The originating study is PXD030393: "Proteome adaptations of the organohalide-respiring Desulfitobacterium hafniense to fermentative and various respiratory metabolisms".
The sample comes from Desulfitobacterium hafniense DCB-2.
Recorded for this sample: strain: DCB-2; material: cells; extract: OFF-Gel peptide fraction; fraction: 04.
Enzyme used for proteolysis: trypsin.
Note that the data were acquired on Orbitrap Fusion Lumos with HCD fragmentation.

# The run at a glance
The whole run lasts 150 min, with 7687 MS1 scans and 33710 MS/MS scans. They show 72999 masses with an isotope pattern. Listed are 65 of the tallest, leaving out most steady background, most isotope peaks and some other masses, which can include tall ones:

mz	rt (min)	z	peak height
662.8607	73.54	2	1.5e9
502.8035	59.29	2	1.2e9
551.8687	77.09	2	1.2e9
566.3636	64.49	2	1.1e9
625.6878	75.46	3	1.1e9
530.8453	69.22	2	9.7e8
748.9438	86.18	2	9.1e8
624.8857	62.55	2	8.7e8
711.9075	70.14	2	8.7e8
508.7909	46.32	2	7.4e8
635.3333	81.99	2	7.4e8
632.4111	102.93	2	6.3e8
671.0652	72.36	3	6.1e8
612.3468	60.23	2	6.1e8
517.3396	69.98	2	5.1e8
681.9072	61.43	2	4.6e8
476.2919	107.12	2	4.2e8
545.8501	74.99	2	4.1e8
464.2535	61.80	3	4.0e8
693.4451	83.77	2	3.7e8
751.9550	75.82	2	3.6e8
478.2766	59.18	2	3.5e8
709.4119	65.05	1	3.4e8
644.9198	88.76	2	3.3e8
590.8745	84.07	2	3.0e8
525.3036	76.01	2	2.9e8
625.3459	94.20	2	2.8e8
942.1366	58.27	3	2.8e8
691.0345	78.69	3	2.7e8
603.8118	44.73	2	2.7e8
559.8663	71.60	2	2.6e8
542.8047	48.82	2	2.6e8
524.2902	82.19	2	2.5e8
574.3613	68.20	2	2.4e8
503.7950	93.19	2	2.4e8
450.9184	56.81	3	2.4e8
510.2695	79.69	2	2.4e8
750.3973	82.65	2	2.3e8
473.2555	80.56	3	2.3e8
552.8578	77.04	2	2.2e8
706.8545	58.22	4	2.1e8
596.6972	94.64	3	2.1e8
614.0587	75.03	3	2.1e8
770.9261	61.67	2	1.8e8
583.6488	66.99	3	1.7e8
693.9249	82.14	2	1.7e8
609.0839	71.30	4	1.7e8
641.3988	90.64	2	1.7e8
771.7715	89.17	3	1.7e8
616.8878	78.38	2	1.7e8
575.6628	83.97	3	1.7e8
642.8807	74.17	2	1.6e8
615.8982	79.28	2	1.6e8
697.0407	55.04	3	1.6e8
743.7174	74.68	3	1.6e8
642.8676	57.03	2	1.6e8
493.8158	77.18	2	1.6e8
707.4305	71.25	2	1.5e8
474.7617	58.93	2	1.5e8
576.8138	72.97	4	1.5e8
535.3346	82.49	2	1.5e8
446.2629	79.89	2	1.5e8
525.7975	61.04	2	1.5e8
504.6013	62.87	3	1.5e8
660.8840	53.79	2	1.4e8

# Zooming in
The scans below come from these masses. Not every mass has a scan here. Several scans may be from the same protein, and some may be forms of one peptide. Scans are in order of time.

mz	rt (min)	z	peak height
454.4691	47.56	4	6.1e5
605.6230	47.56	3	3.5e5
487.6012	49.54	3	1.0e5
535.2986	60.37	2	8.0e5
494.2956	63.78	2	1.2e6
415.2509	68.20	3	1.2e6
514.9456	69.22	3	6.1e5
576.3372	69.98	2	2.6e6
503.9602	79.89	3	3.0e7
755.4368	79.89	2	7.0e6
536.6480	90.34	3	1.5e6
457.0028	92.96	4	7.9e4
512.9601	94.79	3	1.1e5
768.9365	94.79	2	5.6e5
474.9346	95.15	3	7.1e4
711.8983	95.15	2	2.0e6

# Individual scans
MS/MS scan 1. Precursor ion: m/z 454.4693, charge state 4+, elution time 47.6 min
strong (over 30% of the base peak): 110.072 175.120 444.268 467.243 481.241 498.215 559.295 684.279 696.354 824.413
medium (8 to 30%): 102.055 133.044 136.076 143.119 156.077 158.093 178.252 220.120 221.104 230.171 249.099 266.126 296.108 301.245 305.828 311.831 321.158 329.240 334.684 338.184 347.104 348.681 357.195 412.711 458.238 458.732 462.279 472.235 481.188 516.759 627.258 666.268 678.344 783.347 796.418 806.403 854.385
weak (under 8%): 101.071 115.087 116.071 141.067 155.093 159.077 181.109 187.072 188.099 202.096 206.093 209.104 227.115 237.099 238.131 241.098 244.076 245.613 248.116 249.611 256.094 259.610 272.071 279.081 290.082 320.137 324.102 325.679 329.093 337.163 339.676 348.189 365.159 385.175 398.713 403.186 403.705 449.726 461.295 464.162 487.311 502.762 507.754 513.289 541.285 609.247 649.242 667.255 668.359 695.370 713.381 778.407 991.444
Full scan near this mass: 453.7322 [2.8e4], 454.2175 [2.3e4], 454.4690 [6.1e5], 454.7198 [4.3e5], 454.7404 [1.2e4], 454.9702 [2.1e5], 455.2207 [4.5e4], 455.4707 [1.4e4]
Proposed peptide: [TMT6plex]-VDN[Deamidated]HQHAVGEC[Carbamidomethyl]YR (0.99)
Source protein: Valine--tRNA ligase (valS, B8FVG4)
Labelled peaks: 101.071: imm(Q); 102.055: imm(E); 110.072: imm(H); 133.044: imm(C(cam)); 136.076: imm(Y); 158.093: y1-NH3+; 159.077: internal GE-CO; 175.120: y1+; 181.109: internal HA-CO; 187.072: internal GE; 209.104: internal HA; 230.171: cleaved tag; 238.131: internal HQ-CO; 241.098: y3-NH3++; 249.611: y3++; 266.126: internal HQ; 272.071: internal EC[Carbamidomethyl]-H2O; 290.082: internal EC[Carbamidomethyl]; 296.108: internal C[Carbamidomethyl]Y-CO; 301.245: a1+; 324.102: internal C[Carbamidomethyl]Y; 329.093: internal GEC[Carbamidomethyl]-H2O; 329.240: b1+; 337.163: internal QHA; 338.184: y2+; 339.676: b4-H2O++; 347.104: internal GEC[Carbamidomethyl]; 348.681: b4++; 403.186: internal HQH; 403.705: b5-H2O++; 412.711: b5++; 444.268: b2+; 472.235: b6-H2O++; 481.188: y3-NH3+; 481.241: b6++; 498.215: y3+; 507.754: b7-H2O++; 516.759: b7++; 541.285: b3-H2O+; 559.295: b3+; 609.247: y4-H2O+; 627.258: y4+; 666.268: y5-H2O+; 667.255: y5-NH3+; 668.359: a4+; 678.344: b4-H2O+; 684.279: y5+; 696.354: b4+; 783.347: y6+; 796.418: a5+; 806.403: b5-H2O+; 824.413: b5+; 854.385: y7+; 991.444: y8+

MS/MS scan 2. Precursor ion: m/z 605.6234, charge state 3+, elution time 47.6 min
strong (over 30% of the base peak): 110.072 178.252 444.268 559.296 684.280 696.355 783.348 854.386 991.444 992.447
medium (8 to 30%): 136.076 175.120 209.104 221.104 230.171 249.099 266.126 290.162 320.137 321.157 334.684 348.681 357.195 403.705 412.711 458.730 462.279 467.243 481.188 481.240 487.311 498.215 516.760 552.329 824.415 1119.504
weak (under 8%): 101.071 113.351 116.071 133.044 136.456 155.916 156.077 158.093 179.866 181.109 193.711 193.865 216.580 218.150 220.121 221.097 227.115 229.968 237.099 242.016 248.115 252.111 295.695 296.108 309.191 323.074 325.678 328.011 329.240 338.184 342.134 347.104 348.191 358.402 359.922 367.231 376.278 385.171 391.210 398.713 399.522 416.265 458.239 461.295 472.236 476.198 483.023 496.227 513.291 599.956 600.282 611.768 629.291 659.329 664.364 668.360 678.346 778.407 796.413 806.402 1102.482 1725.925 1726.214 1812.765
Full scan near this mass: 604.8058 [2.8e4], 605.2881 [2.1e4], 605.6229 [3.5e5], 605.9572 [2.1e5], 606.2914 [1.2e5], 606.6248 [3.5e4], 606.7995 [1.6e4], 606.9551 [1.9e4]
Same neutral mass as scan 1, at another charge and at about the same time. The peaks in common include that scan's b7++, y1+, y2+, y3+, y5+, y6+, y7+ and y8+.
Proposed peptide: [TMT6plex]-VDN[Deamidated]HQHAVGEC[Carbamidomethyl]YR (0.99)
Source protein: Valine--tRNA ligase (valS, B8FVG4)
Labelled peaks: 101.071: imm(Q); 110.072: imm(H); 133.044: imm(C(cam)); 136.076: imm(Y); 158.093: y1-NH3+; 175.120: y1+; 181.109: internal HA-CO; 209.104: internal HA; 230.171: cleaved tag; 266.126: internal HQ; 321.157: y2-NH3+; 329.240: b1+; 338.184: y2+; 347.104: internal GEC[Carbamidomethyl]; 348.681: b4++; 403.705: b5-H2O++; 412.711: b5++; 444.268: b2+; 472.236: b6-H2O++; 481.188: y3-NH3+; 481.240: b6++; 496.227: y8++; 498.215: y3+; 516.760: b7++; 559.296: b3+; 659.329: b10++; 668.360: a4+; 678.346: b4-H2O+; 684.280: y5+; 696.355: b4+; 783.348: y6+; 806.402: b5-H2O+; 824.415: b5+; 854.386: y7+; 991.444: y8+; 992.447: y8+ iso1; 1102.482: y9-NH3+; 1119.504: y9+

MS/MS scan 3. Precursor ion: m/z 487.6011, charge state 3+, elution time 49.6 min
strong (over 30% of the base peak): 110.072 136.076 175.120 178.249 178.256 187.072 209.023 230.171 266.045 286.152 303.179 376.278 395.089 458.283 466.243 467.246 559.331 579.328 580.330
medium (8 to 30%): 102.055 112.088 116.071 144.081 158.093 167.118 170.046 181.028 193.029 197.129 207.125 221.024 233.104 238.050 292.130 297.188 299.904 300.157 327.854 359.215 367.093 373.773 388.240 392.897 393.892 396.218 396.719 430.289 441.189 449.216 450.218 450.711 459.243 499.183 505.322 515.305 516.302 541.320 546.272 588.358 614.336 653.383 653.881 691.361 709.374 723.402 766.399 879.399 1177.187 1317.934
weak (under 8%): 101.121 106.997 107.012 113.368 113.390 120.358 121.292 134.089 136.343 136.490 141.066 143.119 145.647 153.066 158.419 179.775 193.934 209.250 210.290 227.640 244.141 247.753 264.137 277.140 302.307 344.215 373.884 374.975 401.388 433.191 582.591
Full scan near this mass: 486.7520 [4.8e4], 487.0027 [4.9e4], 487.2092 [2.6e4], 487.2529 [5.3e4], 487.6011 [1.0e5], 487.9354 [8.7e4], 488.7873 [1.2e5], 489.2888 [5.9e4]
Proposed peptide: not identified

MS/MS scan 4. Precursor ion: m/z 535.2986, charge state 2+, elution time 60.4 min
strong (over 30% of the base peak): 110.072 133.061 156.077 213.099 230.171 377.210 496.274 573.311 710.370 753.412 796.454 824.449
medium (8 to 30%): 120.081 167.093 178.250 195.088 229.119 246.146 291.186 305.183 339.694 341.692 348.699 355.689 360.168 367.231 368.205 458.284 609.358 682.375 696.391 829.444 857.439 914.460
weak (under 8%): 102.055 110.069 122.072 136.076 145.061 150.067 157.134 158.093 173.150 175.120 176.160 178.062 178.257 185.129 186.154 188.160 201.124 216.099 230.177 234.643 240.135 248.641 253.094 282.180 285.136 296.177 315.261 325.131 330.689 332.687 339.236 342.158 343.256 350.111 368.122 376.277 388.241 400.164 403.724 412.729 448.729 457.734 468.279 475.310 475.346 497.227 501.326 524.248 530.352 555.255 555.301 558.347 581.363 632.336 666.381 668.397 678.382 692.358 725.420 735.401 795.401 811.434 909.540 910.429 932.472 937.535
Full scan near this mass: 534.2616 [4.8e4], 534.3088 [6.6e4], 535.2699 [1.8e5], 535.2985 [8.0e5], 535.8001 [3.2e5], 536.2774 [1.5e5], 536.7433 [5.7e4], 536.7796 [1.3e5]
Proposed peptide: [TMT6plex]-HELSGALN (0.99)
Source protein: Threonine--tRNA ligase (thrS, B8FZH0)
Labelled peaks: 102.055: imm(E); 110.072: imm(H); 133.061: y1+; 145.061: internal SG; 157.134: internal AL-CO; 185.129: internal AL; 201.124: internal LS; 216.099: internal SGA; 229.119: y2-NH3+; 230.171: cleaved tag; 246.146: y2+; 339.236: a1+; 339.694: b4-H2O++; 348.699: b4++; 367.231: b1+; 368.205: b5-H2O++; 377.210: b5++; 403.724: b6-H2O++; 412.729: b6++; 468.279: a2+; 496.274: b2+; 581.363: a3+; 609.358: b3+; 668.397: a4+; 678.382: b4-H2O+; 696.391: b4+; 725.420: a5+; 735.401: b5-H2O+; 753.412: b5+; 796.454: a6+; 824.449: b6+; 909.540: a7+; 937.535: b7+

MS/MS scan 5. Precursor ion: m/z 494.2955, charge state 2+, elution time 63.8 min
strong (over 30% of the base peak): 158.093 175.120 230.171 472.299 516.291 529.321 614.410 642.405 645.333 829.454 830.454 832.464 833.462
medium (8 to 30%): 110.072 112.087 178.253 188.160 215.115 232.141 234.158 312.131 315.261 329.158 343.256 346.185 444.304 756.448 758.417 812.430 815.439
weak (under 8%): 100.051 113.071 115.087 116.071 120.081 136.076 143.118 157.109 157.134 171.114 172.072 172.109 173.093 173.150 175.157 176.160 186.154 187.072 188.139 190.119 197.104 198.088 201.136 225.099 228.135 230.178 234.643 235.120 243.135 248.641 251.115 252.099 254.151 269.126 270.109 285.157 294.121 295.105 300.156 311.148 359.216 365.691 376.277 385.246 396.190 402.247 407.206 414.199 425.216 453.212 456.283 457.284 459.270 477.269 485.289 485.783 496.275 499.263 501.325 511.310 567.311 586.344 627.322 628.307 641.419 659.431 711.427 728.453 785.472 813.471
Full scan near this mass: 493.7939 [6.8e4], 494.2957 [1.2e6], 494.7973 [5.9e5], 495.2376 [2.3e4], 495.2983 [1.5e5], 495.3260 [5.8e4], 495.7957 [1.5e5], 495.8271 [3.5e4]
Proposed peptide: [TMT6plex]-LEGINGR (0.99)
Source protein: Valine--tRNA ligase (valS, B8FVG4)
Labelled peaks: 112.087: imm(R-NH3); 143.118: internal GI-CO; 157.109: y1-H2O+; 158.093: y1-NH3+; 171.114: internal GI; 172.072: internal NG; 175.120: y1+; 187.072: internal EG; 215.115: y2-NH3+; 228.135: internal IN; 230.171: cleaved tag; 232.141: y2+; 285.157: internal GIN; 300.156: internal EGI; 315.261: a1+; 329.158: y3-NH3+; 343.256: b1+; 346.185: y3+; 414.199: internal EGIN; 444.304: a2+; 459.270: y4+; 472.299: b2+; 485.289: precursor-H2O++; 485.783: precursor-NH3++; 499.263: y5-NH3+; 501.325: a3+; 511.310: b3-H2O+; 516.291: y5+; 529.321: b3+; 614.410: a4+; 627.322: y6-H2O+; 628.307: y6-NH3+; 642.405: b4+; 645.333: y6+; 728.453: a5+; 756.448: b5+; 785.472: a6+; 813.471: b6+

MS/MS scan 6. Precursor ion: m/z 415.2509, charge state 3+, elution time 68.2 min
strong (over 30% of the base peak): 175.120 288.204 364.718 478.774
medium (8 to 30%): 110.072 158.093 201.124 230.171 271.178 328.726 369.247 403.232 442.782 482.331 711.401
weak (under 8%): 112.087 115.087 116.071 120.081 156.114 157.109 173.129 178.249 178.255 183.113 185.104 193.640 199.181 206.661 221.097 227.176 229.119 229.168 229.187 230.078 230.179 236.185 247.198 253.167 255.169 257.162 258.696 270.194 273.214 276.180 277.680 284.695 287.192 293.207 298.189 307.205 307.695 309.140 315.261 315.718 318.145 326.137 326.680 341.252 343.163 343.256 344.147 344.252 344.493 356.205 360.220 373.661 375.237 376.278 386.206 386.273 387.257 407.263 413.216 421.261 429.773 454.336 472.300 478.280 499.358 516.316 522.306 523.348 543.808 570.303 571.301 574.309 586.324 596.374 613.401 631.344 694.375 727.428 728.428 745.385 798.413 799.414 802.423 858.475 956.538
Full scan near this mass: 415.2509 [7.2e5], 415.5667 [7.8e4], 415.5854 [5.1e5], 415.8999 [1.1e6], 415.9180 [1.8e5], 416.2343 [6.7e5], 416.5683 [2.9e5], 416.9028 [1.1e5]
Proposed peptide: [TMT6plex]-RLNDLDIR (0.99)
Source protein: Threonine--tRNA ligase (thrS, B8FZH0)
Labelled peaks: 112.087: imm(R-NH3); 157.109: y1-H2O+; 158.093: y1-NH3+; 175.120: y1+; 193.640: b1++; 201.124: internal DL-CO; 229.119: internal DL; 230.078: internal ND; 230.171: cleaved tag; 270.194: y2-H2O+; 271.178: y2-NH3+; 288.204: y2+; 307.205: b3++; 343.163: internal LND; 344.147: internal DLD; 356.205: b4-NH3++; 364.718: b4++; 386.206: y3-NH3+; 386.273: b1+; 403.232: y3+; 421.261: b5++; 478.774: b6++; 482.331: b2-NH3+; 499.358: b2+; 516.316: y4+; 596.374: b3-NH3+; 613.401: b3+; 631.344: y5+; 711.401: b4-NH3+; 728.428: b4+; 745.385: y6+; 858.475: y7+; 956.538: b6+

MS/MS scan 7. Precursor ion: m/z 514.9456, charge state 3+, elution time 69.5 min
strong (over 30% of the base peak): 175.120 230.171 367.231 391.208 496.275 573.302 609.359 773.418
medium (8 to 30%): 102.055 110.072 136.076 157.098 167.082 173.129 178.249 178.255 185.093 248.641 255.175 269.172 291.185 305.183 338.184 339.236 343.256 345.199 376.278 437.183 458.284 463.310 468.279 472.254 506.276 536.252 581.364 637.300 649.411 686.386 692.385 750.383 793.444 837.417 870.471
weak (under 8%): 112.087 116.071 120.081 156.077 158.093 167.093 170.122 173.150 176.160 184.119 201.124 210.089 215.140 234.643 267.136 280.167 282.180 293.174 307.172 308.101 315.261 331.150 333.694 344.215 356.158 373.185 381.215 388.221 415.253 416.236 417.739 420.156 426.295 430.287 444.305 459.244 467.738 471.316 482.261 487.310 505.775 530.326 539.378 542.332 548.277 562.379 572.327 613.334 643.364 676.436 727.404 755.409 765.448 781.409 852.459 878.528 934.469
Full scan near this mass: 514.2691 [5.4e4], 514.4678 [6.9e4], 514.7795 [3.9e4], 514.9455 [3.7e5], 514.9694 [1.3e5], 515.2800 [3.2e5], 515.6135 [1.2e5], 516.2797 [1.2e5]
Proposed peptide: [TMT6plex]-HQ[Deamidated]LPSITVM[Oxidation]DR (0.99)
Source protein: Valine--tRNA ligase (valS, B8FVG4)
Labelled peaks: 110.072: imm(H); 112.087: imm(R-NH3); 158.093: y1-NH3+; 175.120: y1+; 184.119: b1++; 210.089: y3-H2O++; 230.171: cleaved tag; 248.641: b2++; 305.183: b3++; 339.236: a1+; 345.199: b4-NH3++; 367.231: b1+; 373.185: y3-CH4SO+; 388.221: b5-H2O++; 420.156: y3-NH3+; 437.183: y3+; 467.738: y8++; 468.279: a2+; 472.254: y4-CH4SO+; 496.275: b2+; 536.252: y4+; 573.302: y5-CH4SO+; 581.364: a3+; 609.359: b3+; 637.300: y5+; 686.386: y6-CH4SO+; 750.383: y6+; 765.448: a5+; 773.418: y7-CH4SO+; 793.444: b5+; 837.417: y7+; 870.471: y8-CH4SO+; 934.469: y8+

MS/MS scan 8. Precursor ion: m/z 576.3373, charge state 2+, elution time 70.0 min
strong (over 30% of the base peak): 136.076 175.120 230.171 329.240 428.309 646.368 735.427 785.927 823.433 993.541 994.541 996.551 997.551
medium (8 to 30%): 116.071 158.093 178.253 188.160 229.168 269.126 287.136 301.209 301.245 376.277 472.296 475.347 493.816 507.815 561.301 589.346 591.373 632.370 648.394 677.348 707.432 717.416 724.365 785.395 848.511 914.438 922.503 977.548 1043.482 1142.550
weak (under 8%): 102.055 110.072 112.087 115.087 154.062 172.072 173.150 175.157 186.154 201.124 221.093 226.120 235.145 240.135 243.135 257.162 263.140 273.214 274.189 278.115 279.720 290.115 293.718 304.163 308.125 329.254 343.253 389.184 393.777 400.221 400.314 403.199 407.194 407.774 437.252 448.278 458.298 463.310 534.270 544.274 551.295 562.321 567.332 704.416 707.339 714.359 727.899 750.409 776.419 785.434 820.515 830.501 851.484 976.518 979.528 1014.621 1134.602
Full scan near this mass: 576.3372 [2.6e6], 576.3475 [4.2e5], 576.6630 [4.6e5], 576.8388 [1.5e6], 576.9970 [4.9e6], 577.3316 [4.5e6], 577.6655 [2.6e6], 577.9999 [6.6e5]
Proposed peptide: [TMT6plex]-VVYGSIER (0.99)
Source protein: Threonine--tRNA ligase (thrS, B8FZH0)
Labelled peaks: 102.055: imm(E); 112.087: imm(R-NH3); 136.076: imm(Y); 158.093: y1-NH3+; 175.120: y1+; 230.171: cleaved tag; 287.136: y2-NH3+; 290.115: internal YGS-H2O; 301.245: a1+; 304.163: y2+; 308.125: internal YGS; 329.240: b1+; 400.221: y3-NH3+; 400.314: a2+; 407.194: internal VYGS; 428.309: b2+; 544.274: y5-NH3+; 561.301: y5+; 567.332: precursor-H2O++; 591.373: b3+; 648.394: b4+; 707.339: y6-NH3+; 707.432: a5+; 717.416: b5-H2O+; 724.365: y6+; 735.427: b5+; 820.515: a6+; 823.433: y7+; 830.501: b6-H2O+; 848.511: b6+; 977.548: b7+
Probably co-isolated: [TMT6plex]-K[TMT6plex]VEEAYNYVR (3+), giving 274.189: y2+; 437.252: y3+; 551.295: y4+; 714.359: y5+; 785.395: y6+; 914.438: y7+; 1043.482: y8+; 1142.550: y9+

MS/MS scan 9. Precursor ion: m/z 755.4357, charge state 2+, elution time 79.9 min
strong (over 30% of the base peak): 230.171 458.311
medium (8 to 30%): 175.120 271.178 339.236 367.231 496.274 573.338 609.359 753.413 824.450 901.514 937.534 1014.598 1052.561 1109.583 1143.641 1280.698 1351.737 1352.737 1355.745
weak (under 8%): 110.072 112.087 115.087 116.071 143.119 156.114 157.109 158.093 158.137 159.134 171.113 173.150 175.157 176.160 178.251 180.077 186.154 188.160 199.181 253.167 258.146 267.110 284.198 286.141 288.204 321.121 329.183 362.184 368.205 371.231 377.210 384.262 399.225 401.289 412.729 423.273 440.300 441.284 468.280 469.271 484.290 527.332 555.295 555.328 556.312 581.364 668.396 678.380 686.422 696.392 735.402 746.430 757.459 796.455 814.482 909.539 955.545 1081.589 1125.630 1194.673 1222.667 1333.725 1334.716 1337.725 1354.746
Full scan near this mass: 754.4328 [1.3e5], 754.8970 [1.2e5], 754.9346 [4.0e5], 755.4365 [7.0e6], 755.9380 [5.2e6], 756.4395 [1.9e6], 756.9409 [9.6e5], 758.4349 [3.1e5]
Against scan 4, this peptide measures about 440.27 Da heavier. Shared peaks include that scan's b1+, b2+, b3+, b4+, b5+, b6+, b6++ and b7+. Shifted by that mass: scan 4's y1+ to 573.338 (y5+ here), y2+ to 686.422 (y6+ here).
Proposed peptide: [TMT6plex]-HELSGALN[Deamidated]GLLR (0.99)
Source protein: Threonine--tRNA ligase (thrS, B8FZH0)
Labelled peaks: 110.072: imm(H); 112.087: imm(R-NH3); 143.119: internal GL-CO; 157.109: y1-H2O+; 158.093: y1-NH3+; 171.113: internal GL; 175.120: y1+; 230.171: cleaved tag; 258.146: internal LSG; 271.178: y2-NH3+; 284.198: internal GLL; 286.141: internal LN[Deamidated]G; 288.204: y2+; 329.183: internal LSGA; 339.236: a1+; 367.231: b1+; 384.262: y3-NH3+; 399.225: internal LN[Deamidated]GL; 401.289: y3+; 412.729: b6++; 440.300: y4-H2O+; 441.284: y4-NH3+; 458.311: y4+; 468.280: a2+; 469.271: b7++; 496.274: b2+; 555.295: b9++; 556.312: y5-NH3+; 573.338: y5+; 581.364: a3+; 609.359: b3+; 668.396: a4+; 678.380: b4-H2O+; 686.422: y6+; 696.392: b4+; 735.402: b5-H2O+; 746.430: precursor-H2O++; 753.413: b5+; 757.459: y7+; 796.455: a6+; 814.482: y8+; 824.450: b6+; 901.514: y9+; 909.539: a7+; 937.534: b7+; 1014.598: y10+; 1052.561: b8+; 1081.589: a9+; 1109.583: b9+; 1125.630: y11-H2O+; 1143.641: y11+; 1194.673: a10+; 1222.667: b10+

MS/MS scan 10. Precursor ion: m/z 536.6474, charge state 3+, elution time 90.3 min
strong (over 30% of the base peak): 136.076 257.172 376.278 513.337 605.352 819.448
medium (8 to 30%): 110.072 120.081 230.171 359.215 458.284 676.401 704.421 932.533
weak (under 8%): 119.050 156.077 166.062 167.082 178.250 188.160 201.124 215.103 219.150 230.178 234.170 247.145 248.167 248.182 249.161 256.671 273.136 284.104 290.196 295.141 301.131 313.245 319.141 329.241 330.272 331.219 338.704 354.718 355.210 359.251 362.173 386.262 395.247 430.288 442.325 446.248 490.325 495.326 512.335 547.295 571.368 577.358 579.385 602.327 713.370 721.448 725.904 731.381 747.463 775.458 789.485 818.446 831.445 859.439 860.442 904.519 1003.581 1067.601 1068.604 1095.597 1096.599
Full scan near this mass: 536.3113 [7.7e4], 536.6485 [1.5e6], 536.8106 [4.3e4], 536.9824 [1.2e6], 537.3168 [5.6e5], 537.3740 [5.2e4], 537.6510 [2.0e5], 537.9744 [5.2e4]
Proposed peptide: [TMT6plex]-EVFVDLYHK[TMT6plex] (0.99)
Source protein: Valine--tRNA ligase (valS, B8FVG4)
Labelled peaks: 110.072: imm(H); 120.081: imm(F); 136.076: imm(Y); 215.103: internal VD; 219.150: internal VF-CO; 230.171: cleaved tag; 247.145: internal VF; 257.172: y2++; 273.136: internal YH-CO; 301.131: internal YH; 331.219: a1+; 338.704: y3++; 359.215: b1+; 359.251: y1-NH3+; 362.173: internal FVD; 376.278: y1+; 395.247: y4++; 430.288: a2+; 458.284: b2+; 495.326: y2-H2O+; 513.337: y2+; 577.358: a3+; 605.352: b3+; 676.401: y3+; 704.421: b4+; 789.485: y4+; 819.448: b5+; 904.519: y5+; 932.533: b6+; 1003.581: y6+; 1067.601: a7+; 1068.604: a7+ iso1; 1095.597: b7+; 1096.599: b7+ iso1

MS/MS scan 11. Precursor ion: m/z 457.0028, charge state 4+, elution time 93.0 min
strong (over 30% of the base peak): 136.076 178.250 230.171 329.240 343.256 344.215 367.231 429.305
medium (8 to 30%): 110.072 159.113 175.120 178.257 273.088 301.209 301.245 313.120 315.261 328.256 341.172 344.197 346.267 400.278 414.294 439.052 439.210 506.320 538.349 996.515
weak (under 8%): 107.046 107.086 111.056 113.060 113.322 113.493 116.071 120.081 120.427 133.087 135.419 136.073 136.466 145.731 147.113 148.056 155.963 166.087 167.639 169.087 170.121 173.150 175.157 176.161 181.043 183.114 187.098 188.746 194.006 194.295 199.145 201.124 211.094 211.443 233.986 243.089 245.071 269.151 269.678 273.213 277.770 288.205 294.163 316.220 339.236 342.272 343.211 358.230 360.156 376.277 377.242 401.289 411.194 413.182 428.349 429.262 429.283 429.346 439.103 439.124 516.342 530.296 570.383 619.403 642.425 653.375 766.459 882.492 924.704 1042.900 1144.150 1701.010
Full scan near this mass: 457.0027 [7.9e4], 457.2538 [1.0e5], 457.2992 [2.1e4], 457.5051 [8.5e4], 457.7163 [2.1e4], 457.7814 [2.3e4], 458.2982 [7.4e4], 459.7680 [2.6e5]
Proposed peptide: [TMT6plex]-HYLSVDDLDHLIR (0.95)
Source protein: DegV family protein (Dhaf_2314, B8FTB1)
Labelled peaks: 110.072: imm(H); 136.076: imm(Y); 175.120: y1+; 230.171: cleaved tag; 269.678: y4++; 288.205: y2+; 339.236: a1+; 367.231: b1+; 401.289: y3+; 530.296: b2+; 538.349: y4+; 653.375: y5+; 766.459: y6+; 996.515: y8+

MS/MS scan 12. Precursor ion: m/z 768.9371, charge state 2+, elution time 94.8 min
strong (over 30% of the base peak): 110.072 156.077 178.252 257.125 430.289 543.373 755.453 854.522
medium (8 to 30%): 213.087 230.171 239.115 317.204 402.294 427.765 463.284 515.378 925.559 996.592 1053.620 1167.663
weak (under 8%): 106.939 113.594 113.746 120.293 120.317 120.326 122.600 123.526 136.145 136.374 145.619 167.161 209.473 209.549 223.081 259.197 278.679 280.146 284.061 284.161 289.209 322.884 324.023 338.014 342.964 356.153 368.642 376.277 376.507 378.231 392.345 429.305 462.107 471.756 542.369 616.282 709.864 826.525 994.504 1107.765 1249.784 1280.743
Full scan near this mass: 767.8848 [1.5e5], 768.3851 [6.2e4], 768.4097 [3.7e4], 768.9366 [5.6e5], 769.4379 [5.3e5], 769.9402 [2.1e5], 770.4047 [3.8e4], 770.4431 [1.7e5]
Proposed peptide: [TMT6plex]-SILPDVAAGNLTH (0.99)
Source protein: Flagellar hook-length control protein (Dhaf_4126, B8FTP3)
Labelled peaks: 110.072: imm(H); 156.077: y1+; 213.087: internal PD; 230.171: cleaved tag; 239.115: y2-H2O+; 257.125: y2+; 289.209: a1+; 317.204: b1+; 402.294: a2+; 430.289: b2+; 515.378: a3+; 543.373: b3+; 755.453: b5+; 826.525: a6+; 854.522: b6+; 925.559: b7+; 994.504: y10+; 996.592: b8+; 1053.620: b9+; 1167.663: b10+; 1280.743: b11+

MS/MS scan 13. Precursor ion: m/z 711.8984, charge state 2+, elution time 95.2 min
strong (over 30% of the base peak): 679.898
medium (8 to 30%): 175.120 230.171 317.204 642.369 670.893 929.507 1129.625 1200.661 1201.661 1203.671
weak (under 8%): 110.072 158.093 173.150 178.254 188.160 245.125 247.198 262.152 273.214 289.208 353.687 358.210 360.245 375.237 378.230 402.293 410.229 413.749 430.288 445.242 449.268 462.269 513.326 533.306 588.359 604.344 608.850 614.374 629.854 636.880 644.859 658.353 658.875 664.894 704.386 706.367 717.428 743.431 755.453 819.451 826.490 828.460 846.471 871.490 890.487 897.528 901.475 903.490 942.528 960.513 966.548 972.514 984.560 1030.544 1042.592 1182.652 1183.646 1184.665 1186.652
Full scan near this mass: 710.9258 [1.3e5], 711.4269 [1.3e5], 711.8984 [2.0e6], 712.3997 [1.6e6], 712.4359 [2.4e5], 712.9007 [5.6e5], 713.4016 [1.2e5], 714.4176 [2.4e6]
Proposed peptide: [TMT6plex]-SLM[Oxidation]ELAASISR (0.99)
Source protein: Threonine--tRNA ligase (thrS, B8FZH0)
Labelled peaks: 158.093: y1-NH3+; 175.120: y1+; 230.171: cleaved tag; 245.125: y2-NH3+; 262.152: y2+; 289.208: a1+; 317.204: b1+; 358.210: y3-NH3+; 375.237: y3+; 402.293: a2+; 430.288: b2+; 445.242: y4-NH3+; 462.269: y4+; 513.326: b3-CH4SO+; 533.306: y5+; 604.344: y6+; 642.369: b4-CH4SO+; 679.898: precursor-CH4SO++; 706.367: b4+; 717.428: y7+; 755.453: b5-CH4SO+; 819.451: b5+; 826.490: b6-CH4SO+; 828.460: y8-H2O+; 846.471: y8+; 890.487: b6+; 897.528: b7-CH4SO+; 929.507: y9-CH4SO+; 984.560: b8-CH4SO+; 1030.544: b8-H2O+; 1042.592: y10-CH4SO+

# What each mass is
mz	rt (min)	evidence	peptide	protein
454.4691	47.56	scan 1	[TMT6plex]-VDN[Deamidated]HQHAVGEC[Carbamidomethyl]YR	valS
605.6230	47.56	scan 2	[TMT6plex]-VDN[Deamidated]HQHAVGEC[Carbamidomethyl]YR	valS
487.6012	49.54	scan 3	no label	-
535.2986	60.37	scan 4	[TMT6plex]-HELSGALN	thrS
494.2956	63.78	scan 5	[TMT6plex]-LEGINGR	valS
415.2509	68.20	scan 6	[TMT6plex]-RLNDLDIR	thrS
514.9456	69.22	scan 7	[TMT6plex]-HQ[Deamidated]LPSITVM[Oxidation]DR	valS
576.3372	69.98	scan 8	[TMT6plex]-VVYGSIER	thrS
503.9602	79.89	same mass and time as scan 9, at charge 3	[TMT6plex]-HELSGALN[Deamidated]GLLR	thrS
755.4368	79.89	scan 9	[TMT6plex]-HELSGALN[Deamidated]GLLR	thrS
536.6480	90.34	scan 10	[TMT6plex]-EVFVDLYHK[TMT6plex]	valS
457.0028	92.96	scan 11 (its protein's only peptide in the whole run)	[TMT6plex]-HYLSVDDLDHLIR	DegV family protein (B8FTB1) (rests on one peptide)
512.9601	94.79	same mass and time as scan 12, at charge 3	[TMT6plex]-SILPDVAAGNLTH	Flagellar hook-length control protein (B8FTP3)
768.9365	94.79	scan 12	[TMT6plex]-SILPDVAAGNLTH	Flagellar hook-length control protein (B8FTP3)
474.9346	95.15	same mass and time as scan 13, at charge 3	[TMT6plex]-SLM[Oxidation]ELAASISR	thrS
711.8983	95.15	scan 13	[TMT6plex]-SLM[Oxidation]ELAASISR	thrS

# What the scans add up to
- Scans 1, 2, 5, 7 and 10: 4 peptides of Valine--tRNA ligase (valS, B8FVG4). These scans cover residues 160-168, 292-302, 338-350 and 861-867 of its 881 residues.
- Scans 4, 6, 8, 9 and 13: 5 peptides of Threonine--tRNA ligase (thrS, B8FZH0). These scans cover residues 20-30, 364-375, 512-519 and 560-567 of its 639 residues.